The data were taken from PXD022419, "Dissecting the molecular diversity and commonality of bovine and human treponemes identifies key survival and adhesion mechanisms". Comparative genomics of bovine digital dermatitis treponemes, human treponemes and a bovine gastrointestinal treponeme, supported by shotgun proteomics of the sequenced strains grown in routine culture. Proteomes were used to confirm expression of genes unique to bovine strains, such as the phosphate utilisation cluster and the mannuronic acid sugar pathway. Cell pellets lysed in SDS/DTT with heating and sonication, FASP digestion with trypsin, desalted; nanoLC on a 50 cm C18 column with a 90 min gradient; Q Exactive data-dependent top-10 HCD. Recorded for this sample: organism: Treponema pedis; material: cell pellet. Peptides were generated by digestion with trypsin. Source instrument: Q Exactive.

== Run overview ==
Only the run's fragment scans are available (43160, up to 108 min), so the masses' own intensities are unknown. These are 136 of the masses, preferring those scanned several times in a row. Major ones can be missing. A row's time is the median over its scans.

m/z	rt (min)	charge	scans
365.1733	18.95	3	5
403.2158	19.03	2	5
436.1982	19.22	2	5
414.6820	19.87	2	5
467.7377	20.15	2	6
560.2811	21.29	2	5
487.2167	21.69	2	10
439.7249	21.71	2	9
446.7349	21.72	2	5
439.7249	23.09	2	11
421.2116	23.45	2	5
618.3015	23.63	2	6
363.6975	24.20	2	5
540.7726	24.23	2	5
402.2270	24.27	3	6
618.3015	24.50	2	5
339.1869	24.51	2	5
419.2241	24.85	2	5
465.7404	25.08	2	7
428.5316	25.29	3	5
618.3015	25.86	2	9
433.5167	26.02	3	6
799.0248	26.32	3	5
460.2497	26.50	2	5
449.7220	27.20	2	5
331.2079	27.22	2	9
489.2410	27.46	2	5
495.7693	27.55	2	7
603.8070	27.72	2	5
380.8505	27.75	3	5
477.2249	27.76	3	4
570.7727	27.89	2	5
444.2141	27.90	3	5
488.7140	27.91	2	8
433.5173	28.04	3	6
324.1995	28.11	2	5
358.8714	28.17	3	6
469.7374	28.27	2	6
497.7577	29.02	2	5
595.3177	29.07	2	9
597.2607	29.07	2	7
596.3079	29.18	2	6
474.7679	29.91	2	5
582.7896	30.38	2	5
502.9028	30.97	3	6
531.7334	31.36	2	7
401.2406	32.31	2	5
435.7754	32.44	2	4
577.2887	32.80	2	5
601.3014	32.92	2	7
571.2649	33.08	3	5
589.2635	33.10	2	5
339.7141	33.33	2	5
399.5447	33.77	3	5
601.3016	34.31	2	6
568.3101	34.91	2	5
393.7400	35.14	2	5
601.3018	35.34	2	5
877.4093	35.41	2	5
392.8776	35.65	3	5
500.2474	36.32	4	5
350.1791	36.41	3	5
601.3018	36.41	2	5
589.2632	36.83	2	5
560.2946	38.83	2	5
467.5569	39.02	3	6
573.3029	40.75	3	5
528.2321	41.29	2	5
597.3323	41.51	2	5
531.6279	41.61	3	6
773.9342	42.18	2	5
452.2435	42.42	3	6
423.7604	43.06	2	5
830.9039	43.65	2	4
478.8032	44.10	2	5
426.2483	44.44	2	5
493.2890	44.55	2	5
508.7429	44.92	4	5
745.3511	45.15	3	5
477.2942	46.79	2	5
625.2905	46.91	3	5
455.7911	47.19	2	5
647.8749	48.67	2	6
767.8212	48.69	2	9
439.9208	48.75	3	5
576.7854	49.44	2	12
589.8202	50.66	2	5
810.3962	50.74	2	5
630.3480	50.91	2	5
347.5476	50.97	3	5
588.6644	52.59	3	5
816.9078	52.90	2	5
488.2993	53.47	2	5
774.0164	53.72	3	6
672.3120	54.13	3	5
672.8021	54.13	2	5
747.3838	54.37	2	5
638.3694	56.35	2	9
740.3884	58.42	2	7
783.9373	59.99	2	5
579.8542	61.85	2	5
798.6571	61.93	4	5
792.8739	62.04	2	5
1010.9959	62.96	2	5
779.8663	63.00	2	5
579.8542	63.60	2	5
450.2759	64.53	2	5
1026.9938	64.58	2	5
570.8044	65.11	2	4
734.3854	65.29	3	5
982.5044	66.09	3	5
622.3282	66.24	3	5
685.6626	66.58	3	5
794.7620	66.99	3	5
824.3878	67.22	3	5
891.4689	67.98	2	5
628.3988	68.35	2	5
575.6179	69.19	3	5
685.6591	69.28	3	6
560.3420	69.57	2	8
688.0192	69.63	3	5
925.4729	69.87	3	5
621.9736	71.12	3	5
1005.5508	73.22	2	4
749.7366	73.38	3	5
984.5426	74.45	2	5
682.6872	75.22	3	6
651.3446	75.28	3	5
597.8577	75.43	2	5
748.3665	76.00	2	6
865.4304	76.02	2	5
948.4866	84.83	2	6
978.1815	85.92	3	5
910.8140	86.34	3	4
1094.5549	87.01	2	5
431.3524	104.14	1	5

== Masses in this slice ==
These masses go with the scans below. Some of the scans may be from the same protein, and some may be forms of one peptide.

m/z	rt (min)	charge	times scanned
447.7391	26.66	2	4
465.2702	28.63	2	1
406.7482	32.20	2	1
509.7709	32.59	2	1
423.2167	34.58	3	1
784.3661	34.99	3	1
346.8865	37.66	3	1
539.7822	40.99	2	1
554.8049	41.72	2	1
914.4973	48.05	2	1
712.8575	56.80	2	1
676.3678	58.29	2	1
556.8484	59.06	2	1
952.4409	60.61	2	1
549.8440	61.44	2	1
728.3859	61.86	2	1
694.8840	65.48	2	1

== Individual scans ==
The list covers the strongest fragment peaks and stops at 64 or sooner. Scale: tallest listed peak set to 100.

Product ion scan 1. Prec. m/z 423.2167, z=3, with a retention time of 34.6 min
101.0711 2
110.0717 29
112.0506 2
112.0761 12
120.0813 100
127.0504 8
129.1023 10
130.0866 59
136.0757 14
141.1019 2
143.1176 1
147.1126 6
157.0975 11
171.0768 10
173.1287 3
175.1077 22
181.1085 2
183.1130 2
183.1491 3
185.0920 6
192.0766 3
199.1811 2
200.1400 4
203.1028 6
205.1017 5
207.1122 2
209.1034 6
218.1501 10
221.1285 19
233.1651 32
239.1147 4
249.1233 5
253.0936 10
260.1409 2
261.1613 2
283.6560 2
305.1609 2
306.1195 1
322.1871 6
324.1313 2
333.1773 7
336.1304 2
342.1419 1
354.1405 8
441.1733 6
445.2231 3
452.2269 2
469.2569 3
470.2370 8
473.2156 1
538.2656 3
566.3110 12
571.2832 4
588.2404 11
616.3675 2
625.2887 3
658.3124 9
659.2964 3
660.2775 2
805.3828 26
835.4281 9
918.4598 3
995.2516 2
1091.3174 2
Proposed peptides: {"TTFIFSTHDAK": 0.99}
Protein: ABC transporter domain-containing protein (HMPREF9195_02079, A0AA87NKK6, Treponema medium)
Ion assignments:
- 147.1126: y1
- 218.1501: y2
- 333.1773: y3
- 470.2370: y4
- 571.2832: y5
- 658.3124: y6
- 805.3828: y7
- 918.4598: y8
- 203.1028: b2
- 129.1023: y1-H2O
- 130.0866: y1-NH3
- 200.1400: y2-H2O
- 452.2269: y4-H2O
- 185.0920: b2-H2O
- 175.1077: a2
- 221.1285: TF-CO internal
- 233.1651: FI-CO internal
- 239.1147: TH internal
- 249.1233: TF internal
- 253.0936: HD internal
- 261.1613: FI internal
- 324.1313: HDA internal
- 336.1304: THD-H2O internal
- 354.1405: THD internal
- 441.1733: STHD internal
- 473.2156: FSTH internal
- 110.0717: immonium H
- 120.0813: immonium F

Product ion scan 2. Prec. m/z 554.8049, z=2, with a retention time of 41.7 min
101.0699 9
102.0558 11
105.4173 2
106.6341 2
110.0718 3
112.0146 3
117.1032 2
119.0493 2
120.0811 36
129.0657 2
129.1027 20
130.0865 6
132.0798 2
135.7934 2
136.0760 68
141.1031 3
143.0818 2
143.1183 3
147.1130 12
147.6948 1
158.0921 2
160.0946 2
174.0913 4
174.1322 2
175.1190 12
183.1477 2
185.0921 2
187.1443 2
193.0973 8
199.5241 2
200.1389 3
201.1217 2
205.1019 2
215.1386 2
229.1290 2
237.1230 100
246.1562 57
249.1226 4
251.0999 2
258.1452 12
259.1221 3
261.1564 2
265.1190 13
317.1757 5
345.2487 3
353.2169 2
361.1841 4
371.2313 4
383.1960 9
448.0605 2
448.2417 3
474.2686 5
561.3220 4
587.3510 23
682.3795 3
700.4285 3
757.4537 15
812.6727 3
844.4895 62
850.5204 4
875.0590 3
Proposed peptides: {"TYSGILIDAR": 0.99}
Protein: OmpA protein (TPE_2506, S6A1Y0, Treponema pedis)
Ion assignments:
- 175.1190: y1
- 246.1562: y2
- 361.1841: y3
- 474.2686: y4
- 587.3510: y5
- 700.4285: y6
- 757.4537: y7
- 844.4895: y8
- 265.1190: b2
- 158.0921: y1-NH3
- 229.1290: y2-NH3
- 237.1230: a2
- 258.1452: SGI internal
- 371.2313: SGIL internal
- 136.0760: immonium Y

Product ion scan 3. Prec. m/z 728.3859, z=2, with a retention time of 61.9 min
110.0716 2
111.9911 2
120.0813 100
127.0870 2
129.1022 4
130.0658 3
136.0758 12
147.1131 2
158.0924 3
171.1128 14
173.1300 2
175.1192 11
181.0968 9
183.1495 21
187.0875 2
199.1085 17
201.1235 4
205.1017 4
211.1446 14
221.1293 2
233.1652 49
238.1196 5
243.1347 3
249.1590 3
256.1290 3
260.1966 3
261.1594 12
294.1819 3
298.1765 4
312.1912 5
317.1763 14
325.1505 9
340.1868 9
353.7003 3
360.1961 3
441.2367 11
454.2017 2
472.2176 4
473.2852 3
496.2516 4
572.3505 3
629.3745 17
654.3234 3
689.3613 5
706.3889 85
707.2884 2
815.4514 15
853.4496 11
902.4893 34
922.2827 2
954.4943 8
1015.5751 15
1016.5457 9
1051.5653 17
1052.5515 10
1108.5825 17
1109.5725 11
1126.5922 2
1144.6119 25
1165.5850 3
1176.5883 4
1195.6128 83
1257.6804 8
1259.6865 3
Proposed peptides: {"FLSGPTFPLSSFR": 0.99}
Protein: Signal peptidase I (TPE_0976, S5ZLL5, Treponema pedis)
Ion assignments:
- 175.1192: y1
- 496.2516: y4
- 706.3889: y6
- 353.7003: y6^2
- 853.4496: y7
- 954.4943: y8
- 1051.5653: y9
- 1108.5825: y10
- 1195.6128: y11
- 261.1594: b2
- 158.0924: y1-NH3
- 689.3613: y6-NH3
- 233.1652: a2
- 173.1300: LS-CO internal
- 183.1495: PL-CO internal
- 201.1235: LS internal
- 211.1446: PL internal
- 238.1196: GPT-H2O internal
- 256.1290: GPT internal
- 298.1765: PLS internal
- 120.0813: immonium F
Probably mixed in: TPIELSWGVLGAGR (2+, m/z 728.40): b2 199.1085, b3 312.1912, b4 441.2367, y5 473.2852, y6 572.3505, y7 629.3745, y8 815.4514, y9 902.4893, y10 1015.5751, y11 1144.6119

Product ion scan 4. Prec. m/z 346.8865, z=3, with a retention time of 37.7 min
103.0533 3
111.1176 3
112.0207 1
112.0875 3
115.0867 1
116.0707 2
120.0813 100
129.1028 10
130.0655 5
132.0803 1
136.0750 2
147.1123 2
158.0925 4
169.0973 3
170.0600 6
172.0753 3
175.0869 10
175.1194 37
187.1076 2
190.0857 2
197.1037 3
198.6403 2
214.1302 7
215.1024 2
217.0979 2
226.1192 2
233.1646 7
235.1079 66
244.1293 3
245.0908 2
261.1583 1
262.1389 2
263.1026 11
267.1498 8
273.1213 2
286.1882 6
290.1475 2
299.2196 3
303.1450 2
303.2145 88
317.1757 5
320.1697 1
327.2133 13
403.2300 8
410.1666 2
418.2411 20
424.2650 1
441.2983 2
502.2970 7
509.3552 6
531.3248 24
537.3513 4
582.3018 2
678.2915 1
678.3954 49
Proposed peptides: {"GRLPIVIDR": 0.99}
Protein: Citrate lyase alpha chain (TPE_1047, S5ZZ87, Treponema pedis)
Ion assignments:
- 175.1194: y1
- 290.1475: y2
- 403.2300: y3
- 502.2970: y4
- 214.1302: b2
- 327.2133: b3
- 424.2650: b4
- 537.3513: b5
- 158.0925: y1-NH3
- 273.1213: y2-NH3
- 197.1037: b2-NH3
- 299.2196: a3
- 509.3552: a5
- 112.0875: immonium R-NH3

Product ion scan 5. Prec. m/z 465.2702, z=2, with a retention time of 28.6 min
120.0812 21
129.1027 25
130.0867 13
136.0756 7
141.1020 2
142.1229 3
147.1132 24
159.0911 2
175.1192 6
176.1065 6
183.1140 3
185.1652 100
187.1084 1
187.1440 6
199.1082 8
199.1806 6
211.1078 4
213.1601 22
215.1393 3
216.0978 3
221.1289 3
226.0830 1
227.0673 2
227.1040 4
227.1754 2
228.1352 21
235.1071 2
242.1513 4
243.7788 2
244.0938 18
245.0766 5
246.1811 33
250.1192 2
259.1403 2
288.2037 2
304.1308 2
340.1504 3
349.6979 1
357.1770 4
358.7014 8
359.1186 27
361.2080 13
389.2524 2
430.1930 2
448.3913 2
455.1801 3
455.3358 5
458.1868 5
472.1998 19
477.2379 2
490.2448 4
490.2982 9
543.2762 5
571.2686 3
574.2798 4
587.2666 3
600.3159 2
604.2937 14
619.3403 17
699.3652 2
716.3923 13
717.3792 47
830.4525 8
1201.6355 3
Proposed peptides: {"VILNEDVK": 0.99}
Protein: Large ribosomal subunit protein bL9 (rplI, A0AA87NP64, Treponema medium)
Ion assignments:
- 147.1132: y1
- 246.1811: y2
- 361.2080: y3
- 490.2448: y4
- 604.2937: y5
- 717.3792: y6
- 830.4525: y7
- 213.1601: b2
- 129.1027: y1-H2O
- 130.0867: y1-NH3
- 587.2666: y5-NH3
- 699.3652: y6-H2O
- 185.1652: a2
- 199.1806: IL-CO internal
- 216.0978: NE-CO internal
- 226.0830: NE-H2O internal
- 227.0673: ED-H2O internal
- 227.1754: IL internal
- 228.1352: LN internal
- 244.0938: NE internal
- 245.0766: ED internal
- 357.1770: LNE internal
- 359.1186: NED internal
- 458.1868: NEDV internal

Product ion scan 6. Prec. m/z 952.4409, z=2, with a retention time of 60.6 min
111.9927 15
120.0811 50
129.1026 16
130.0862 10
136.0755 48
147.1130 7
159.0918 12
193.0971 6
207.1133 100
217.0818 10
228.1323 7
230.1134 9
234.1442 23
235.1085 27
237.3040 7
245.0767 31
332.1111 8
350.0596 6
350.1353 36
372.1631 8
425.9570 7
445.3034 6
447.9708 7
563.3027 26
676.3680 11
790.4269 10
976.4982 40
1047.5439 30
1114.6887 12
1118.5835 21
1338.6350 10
Proposed peptides: {"SFDESGYAAWNLSELSK": 0.99}
Protein: Signal peptidase I (TPE_0976, S5ZLL5, Treponema pedis)
Ion assignments:
- 147.1130: y1
- 234.1442: y2
- 563.3027: y5
- 790.4269: y7
- 976.4982: y8
- 1047.5439: y9
- 1118.5835: y10
- 235.1085: b2
- 350.1353: b3
- 129.1026: y1-H2O
- 130.0862: y1-NH3
- 207.1133: a2
- 217.0818: ES internal
- 228.1323: NL internal
- 245.0767: DE internal
- 332.1111: DES internal
- 372.1631: AWN internal
- 120.0811: immonium F
- 136.0755: immonium Y
- 159.0918: immonium W

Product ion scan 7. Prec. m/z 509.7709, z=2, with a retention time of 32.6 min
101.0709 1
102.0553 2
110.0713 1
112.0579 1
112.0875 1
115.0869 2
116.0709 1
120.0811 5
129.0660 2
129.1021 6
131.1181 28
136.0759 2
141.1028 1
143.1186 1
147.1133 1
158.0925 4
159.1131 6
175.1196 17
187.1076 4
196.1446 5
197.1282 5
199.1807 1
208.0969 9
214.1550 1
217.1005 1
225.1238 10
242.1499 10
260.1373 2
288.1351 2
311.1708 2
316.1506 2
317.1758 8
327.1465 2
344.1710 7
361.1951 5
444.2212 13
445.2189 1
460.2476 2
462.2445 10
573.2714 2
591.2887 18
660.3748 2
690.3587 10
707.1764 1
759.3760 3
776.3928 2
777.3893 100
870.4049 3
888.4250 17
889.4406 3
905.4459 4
Proposed peptides: {"LQSVETWR": 0.99}
Protein: Signal peptidase I (TPE_0976, S5ZLL5, Treponema pedis)
Ion assignments:
- 175.1196: y1
- 361.1951: y2
- 462.2445: y3
- 591.2887: y4
- 690.3587: y5
- 777.3893: y6
- 905.4459: y7
- 242.1499: b2
- 158.0925: y1-NH3
- 344.1710: y2-NH3
- 445.2189: y3-NH3
- 573.2714: y4-H2O
- 759.3760: y6-H2O
- 888.4250: y7-NH3
- 444.2212: y7-H2O^2
- 225.1238: b2-NH3
- 311.1708: b3-H2O
- 214.1550: a2
- 159.1131: SV-CO internal
- 187.1076: SV internal
- 260.1373: TW-CO internal
- 288.1351: TW internal
- 316.1506: SVE internal
- 101.0709: immonium Q
- 102.0553: immonium E
- 112.0875: immonium R-NH3

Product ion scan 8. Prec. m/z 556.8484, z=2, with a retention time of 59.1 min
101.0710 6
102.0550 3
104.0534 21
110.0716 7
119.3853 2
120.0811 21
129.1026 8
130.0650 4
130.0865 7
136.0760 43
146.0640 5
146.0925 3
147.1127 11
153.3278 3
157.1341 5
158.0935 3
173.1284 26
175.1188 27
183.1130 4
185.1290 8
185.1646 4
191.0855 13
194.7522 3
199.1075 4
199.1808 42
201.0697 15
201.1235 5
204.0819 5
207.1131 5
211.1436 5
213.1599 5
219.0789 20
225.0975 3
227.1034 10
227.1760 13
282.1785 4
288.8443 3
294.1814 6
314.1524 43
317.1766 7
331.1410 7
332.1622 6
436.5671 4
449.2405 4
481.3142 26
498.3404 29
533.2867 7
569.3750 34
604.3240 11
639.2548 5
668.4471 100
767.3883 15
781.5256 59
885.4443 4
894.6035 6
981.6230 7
Proposed peptides: {"MSIIVAPLLR": 0.99}
Protein: Citrate lyase alpha chain (TPE_1047, S5ZZ87, Treponema pedis)
Ion assignments:
- 175.1188: y1
- 498.3404: y4
- 569.3750: y5
- 668.4471: y6
- 781.5256: y7
- 894.6035: y8
- 219.0789: b2
- 332.1622: b3
- 158.0935: y1-NH3
- 481.3142: y4-NH3
- 201.0697: b2-H2O
- 314.1524: b3-H2O
- 191.0855: a2
- 173.1284: SI-CO internal
- 183.1130: SI-H2O internal
- 185.1646: IV-CO internal
- 199.1808: II-CO internal
- 201.1235: SI internal
- 211.1436: PL internal
- 213.1599: IV internal
- 227.1760: II internal
- 282.1785: APL internal
- 104.0534: immonium M

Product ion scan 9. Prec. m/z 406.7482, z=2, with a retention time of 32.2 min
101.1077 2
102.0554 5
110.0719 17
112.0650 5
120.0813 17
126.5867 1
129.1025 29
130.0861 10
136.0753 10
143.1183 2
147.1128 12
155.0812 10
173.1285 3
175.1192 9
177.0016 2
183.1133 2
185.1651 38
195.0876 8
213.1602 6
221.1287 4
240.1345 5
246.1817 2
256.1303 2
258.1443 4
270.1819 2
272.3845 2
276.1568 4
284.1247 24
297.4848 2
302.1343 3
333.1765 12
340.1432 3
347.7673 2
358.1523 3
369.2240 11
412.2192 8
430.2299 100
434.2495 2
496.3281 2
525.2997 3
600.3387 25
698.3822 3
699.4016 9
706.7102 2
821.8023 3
Proposed peptides: {"IVGLPGEK": 0.99}
Protein: Signal peptidase I (TPE_0976, S5ZLL5, Treponema pedis)
Ion assignments:
- 147.1128: y1
- 276.1568: y2
- 333.1765: y3
- 430.2299: y4
- 600.3387: y6
- 699.4016: y7
- 213.1602: b2
- 270.1819: b3
- 129.1025: y1-H2O
- 130.0861: y1-NH3
- 258.1443: y2-H2O
- 412.2192: y4-H2O
- 525.2997: y5-H2O
- 185.1651: a2
- 155.0812: PG internal
- 284.1247: PGE internal
- 101.1077: immonium K
- 102.0554: immonium E

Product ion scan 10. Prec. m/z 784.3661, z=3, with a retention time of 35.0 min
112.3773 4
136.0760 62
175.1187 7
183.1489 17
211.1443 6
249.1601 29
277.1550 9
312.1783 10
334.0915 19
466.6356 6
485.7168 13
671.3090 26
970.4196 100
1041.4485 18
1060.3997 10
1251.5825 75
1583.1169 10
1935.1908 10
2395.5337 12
Proposed peptides: {"IYTEGYGSTQPIAPSDTEEHR": 0.90}
Protein: OmpA protein (TPE_2506, S6A1Y0, Treponema pedis)
Ion assignments:
- 175.1187: y1
- 312.1783: y2
- 671.3090: y5
- 970.4196: y8
- 485.7168: y8^2
- 1041.4485: y9
- 1251.5825: y11
- 277.1550: b2
- 249.1601: a2
- 183.1489: PI-CO internal
- 211.1443: PI internal
- 136.0760: immonium Y

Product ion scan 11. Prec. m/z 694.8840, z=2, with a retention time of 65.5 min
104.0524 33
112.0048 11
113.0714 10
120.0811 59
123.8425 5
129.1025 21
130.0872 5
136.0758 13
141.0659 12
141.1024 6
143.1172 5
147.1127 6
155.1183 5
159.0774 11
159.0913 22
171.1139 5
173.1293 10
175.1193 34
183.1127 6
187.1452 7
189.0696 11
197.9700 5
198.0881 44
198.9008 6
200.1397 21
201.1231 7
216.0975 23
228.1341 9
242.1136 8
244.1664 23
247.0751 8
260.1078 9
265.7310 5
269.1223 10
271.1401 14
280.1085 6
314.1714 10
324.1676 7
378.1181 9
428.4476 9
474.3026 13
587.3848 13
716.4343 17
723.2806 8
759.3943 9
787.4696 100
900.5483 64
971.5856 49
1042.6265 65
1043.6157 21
Proposed peptides: {"GTGMAALAELLVSR": 0.80, "GTGMAALAEILVSR": 0.20}
Protein: UDP-N-acetylmuramate--L-alanine ligase (murC, A0AA87TF50, Treponema medium)
Ion assignments (top candidate):
- 175.1193: y1
- 474.3026: y4
- 587.3848: y5
- 716.4343: y6
- 787.4696: y7
- 900.5483: y8
- 971.5856: y9
- 1042.6265: y10
- 159.0774: b2
- 216.0975: b3
- 141.0659: b2-H2O
- 198.0881: b3-H2O
- 189.0696: GM internal
- 260.1078: GMA internal
- 314.1714: LAE internal
- 104.0524: immonium M

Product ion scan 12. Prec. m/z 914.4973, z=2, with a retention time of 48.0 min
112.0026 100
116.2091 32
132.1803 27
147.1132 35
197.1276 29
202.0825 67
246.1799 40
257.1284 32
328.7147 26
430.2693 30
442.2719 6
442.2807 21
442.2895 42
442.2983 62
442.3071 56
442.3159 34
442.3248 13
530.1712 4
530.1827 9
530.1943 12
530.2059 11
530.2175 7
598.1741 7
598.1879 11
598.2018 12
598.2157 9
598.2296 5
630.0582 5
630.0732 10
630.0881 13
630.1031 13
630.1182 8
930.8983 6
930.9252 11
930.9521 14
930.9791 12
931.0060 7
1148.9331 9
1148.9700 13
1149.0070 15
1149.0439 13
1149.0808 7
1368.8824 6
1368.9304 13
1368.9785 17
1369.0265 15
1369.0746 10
Proposed peptides: unidentified

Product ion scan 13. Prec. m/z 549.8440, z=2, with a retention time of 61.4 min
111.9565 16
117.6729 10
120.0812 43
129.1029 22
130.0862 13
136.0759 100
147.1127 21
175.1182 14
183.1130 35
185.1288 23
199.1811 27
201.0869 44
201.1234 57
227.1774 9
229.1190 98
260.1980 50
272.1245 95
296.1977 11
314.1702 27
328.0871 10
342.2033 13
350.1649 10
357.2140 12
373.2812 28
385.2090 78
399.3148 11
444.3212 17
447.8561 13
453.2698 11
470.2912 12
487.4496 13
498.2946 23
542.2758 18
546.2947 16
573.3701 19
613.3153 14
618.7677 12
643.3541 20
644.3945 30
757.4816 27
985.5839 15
Proposed peptides: {"IDIIAEALLK": 0.99}
Protein: OmpA protein (TPE_2506, S6A1Y0, Treponema pedis)
Ion assignments:
- 147.1127: y1
- 260.1980: y2
- 373.2812: y3
- 444.3212: y4
- 573.3701: y5
- 644.3945: y6
- 757.4816: y7
- 985.5839: y9
- 229.1190: b2
- 342.2033: b3
- 129.1029: y1-H2O
- 130.0862: y1-NH3
- 201.1234: a2
- 272.1245: AEA internal
- 314.1702: IAE internal
- 385.2090: IAEA internal

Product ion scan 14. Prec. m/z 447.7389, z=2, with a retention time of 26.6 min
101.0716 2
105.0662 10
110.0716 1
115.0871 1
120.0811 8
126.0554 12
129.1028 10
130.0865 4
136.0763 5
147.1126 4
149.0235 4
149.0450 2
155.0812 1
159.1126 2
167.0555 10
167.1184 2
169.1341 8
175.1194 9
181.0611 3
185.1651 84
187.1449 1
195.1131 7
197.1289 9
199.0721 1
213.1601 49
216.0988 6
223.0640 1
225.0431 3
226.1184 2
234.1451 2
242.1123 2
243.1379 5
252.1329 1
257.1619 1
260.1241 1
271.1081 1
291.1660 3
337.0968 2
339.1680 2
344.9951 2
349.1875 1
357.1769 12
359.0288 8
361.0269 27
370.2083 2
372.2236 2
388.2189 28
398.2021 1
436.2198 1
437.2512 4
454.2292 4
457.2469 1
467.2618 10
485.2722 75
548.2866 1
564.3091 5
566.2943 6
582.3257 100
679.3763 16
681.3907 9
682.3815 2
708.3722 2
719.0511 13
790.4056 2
Proposed peptides: {"SQLEYVR": 0.90}
Protein: Signal peptidase I (TPE_0976, S5ZLL5, Treponema pedis)
Ion assignments:
- 175.1194: y1
- 437.2512: y3
- 566.2943: y4
- 679.3763: y5
- 216.0988: b2
- 257.1619: y2-NH3
- 548.2866: y4-H2O
- 790.4056: y6-NH3
- 199.0721: b2-NH3
- 101.0716: immonium Q
- 136.0763: immonium Y
Probably mixed in: VIVPPPGSK (2+, m/z 447.28): y1 147.1126, b2 213.1601, y2 234.1451, y3 291.1660, y4 388.2189, y5 485.2722, y6 582.3257, y7 681.3907

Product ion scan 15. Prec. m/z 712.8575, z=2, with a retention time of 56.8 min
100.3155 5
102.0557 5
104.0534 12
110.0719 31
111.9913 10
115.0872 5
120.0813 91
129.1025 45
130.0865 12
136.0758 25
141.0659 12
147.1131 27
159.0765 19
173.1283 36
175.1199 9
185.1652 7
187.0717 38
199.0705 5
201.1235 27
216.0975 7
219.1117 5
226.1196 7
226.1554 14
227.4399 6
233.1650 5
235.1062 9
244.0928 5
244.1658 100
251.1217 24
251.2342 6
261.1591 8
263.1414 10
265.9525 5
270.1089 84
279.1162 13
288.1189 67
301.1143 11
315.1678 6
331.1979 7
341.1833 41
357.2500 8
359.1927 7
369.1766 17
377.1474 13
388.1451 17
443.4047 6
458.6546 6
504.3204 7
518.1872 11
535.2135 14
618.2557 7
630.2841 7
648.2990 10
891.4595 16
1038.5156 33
Proposed peptides: {"ADTVFSANDFLPK": 0.99}
Protein: Signal peptidase I (TPE_0976, S5ZLL5, Treponema pedis)
Ion assignments:
- 147.1131: y1
- 244.1658: y2
- 357.2500: y3
- 504.3204: y4
- 891.4595: y8
- 187.0717: b2
- 288.1189: b3
- 129.1025: y1-H2O
- 130.0865: y1-NH3
- 226.1554: y2-H2O
- 270.1089: b3-H2O
- 369.1766: b4-H2O
- 159.0765: a2
- 173.1283: TV-CO internal
- 201.1235: TV internal
- 233.1650: FL-CO internal
- 235.1062: FS internal
- 261.1591: FL internal
- 301.1143: AND internal
- 377.1474: NDF internal
- 388.1451: SAND internal
- 120.0813: immonium F

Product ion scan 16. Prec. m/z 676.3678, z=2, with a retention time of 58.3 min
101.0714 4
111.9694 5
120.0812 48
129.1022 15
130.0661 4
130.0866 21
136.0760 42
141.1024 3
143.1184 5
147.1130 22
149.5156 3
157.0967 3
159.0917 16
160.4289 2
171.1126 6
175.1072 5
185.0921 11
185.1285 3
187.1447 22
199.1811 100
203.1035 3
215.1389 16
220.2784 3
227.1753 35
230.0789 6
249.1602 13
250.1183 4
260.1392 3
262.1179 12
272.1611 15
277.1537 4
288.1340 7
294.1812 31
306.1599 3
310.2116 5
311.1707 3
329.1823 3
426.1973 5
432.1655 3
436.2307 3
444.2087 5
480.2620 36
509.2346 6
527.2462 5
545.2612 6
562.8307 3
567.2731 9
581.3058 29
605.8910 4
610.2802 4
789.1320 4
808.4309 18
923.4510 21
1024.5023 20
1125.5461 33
Proposed peptides: {"ILTTDGGLTWFK": 0.99}
Protein: Signal peptidase I (TPE_0976, S5ZLL5, Treponema pedis)
Ion assignments:
- 147.1130: y1
- 294.1812: y2
- 480.2620: y3
- 581.3058: y4
- 808.4309: y7
- 923.4510: y8
- 1024.5023: y9
- 1125.5461: y10
- 227.1753: b2
- 129.1022: y1-H2O
- 130.0866: y1-NH3
- 277.1537: y2-NH3
- 310.2116: b3-H2O
- 199.1811: a2
- 143.1184: GL-CO internal
- 171.1126: GL internal
- 175.1072: TT-CO internal
- 185.0921: TT-H2O internal
- 187.1447: LT-CO internal
- 203.1035: TT internal
- 215.1389: LT internal
- 260.1392: TW-CO internal
- 272.1611: GLT internal
- 288.1340: TW internal
- 329.1823: GGLT internal
- 120.0812: immonium F
- 159.0917: immonium W

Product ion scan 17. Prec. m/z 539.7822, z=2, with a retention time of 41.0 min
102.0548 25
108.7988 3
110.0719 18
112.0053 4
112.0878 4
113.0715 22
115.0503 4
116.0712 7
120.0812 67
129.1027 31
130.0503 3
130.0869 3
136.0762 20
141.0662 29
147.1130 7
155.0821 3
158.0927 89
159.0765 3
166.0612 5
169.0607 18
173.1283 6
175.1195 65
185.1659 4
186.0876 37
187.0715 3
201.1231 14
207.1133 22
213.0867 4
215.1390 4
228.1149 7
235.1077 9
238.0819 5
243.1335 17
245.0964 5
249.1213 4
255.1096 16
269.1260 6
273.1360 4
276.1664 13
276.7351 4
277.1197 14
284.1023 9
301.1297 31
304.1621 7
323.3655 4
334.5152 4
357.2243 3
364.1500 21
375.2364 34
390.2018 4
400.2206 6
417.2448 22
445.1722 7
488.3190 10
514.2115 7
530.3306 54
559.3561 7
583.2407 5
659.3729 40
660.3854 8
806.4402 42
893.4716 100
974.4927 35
Proposed peptides: {"NASFELIER": 0.99}
Protein: OmpA protein (TPE_2506, S6A1Y0, Treponema pedis)
Ion assignments:
- 175.1195: y1
- 304.1621: y2
- 417.2448: y3
- 530.3306: y4
- 659.3729: y5
- 806.4402: y6
- 893.4716: y7
- 186.0876: b2
- 400.2206: y3-NH3
- 169.0607: b2-NH3
- 255.1096: b3-H2O
- 158.0927: a2
- 141.0662: AS-H2O internal
- 159.0765: AS internal
- 207.1133: SF-CO internal
- 215.1390: EL-CO internal
- 235.1077: SF internal
- 243.1335: EL internal
- 249.1213: FE-CO internal
- 277.1197: FE internal
- 364.1500: SFE internal
- 390.2018: FEL internal
- 102.0548: immonium E
- 112.0878: immonium R-NH3
- 120.0812: immonium F

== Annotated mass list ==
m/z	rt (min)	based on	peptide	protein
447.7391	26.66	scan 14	SQLEYVR	Signal peptidase I (S5ZLL5)
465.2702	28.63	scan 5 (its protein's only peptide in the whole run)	VILNEDVK	rplI (rests on one peptide)
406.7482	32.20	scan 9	IVGLPGEK	Signal peptidase I (S5ZLL5)
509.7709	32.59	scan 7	LQSVETWR	Signal peptidase I (S5ZLL5)
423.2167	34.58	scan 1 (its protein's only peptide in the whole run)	TTFIFSTHDAK	ABC transporter domain-containing protein (A0AA87NKK6) (rests on one peptide)
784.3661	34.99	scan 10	IYTEGYGSTQPIAPSDTEEHR	OmpA protein (S6A1Y0)
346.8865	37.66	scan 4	GRLPIVIDR	Citrate lyase alpha chain (S5ZZ87)
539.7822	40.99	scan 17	NASFELIER	OmpA protein (S6A1Y0)
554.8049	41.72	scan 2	TYSGILIDAR	OmpA protein (S6A1Y0)
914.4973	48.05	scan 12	unassigned	-
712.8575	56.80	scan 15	ADTVFSANDFLPK	Signal peptidase I (S5ZLL5)
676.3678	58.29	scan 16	ILTTDGGLTWFK	Signal peptidase I (S5ZLL5)
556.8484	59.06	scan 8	MSIIVAPLLR	Citrate lyase alpha chain (S5ZZ87)
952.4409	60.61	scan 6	SFDESGYAAWNLSELSK	Signal peptidase I (S5ZLL5)
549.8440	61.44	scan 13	IDIIAEALLK	OmpA protein (S6A1Y0)
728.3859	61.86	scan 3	FLSGPTFPLSSFR	Signal peptidase I (S5ZLL5)
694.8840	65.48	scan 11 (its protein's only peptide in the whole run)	GTGMAALAELLVSR (I or L uncertain)	murC (rests on one peptide)

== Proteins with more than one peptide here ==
- Scans 2, 10, 13 and 17: 4 peptides of OmpA protein (TPE_2506, S6A1Y0, Treponema pedis). These scans cover residues 49-57, 148-157, 338-347 and 394-414 of its 427 residues.
- Scans 3, 6, 7, 9, 14, 15 and 16: 7 peptides of Signal peptidase I (TPE_0976, S5ZLL5, Treponema pedis). These scans cover residues 186-198, 261-268, 288-311, 324-331, 357-369 and 388-399 of its 564 residues.
- Scans 4 and 8: 2 peptides of Citrate lyase alpha chain (TPE_1047, S5ZZ87, Treponema pedis). These scans cover residues 410-428 of its 514 residues.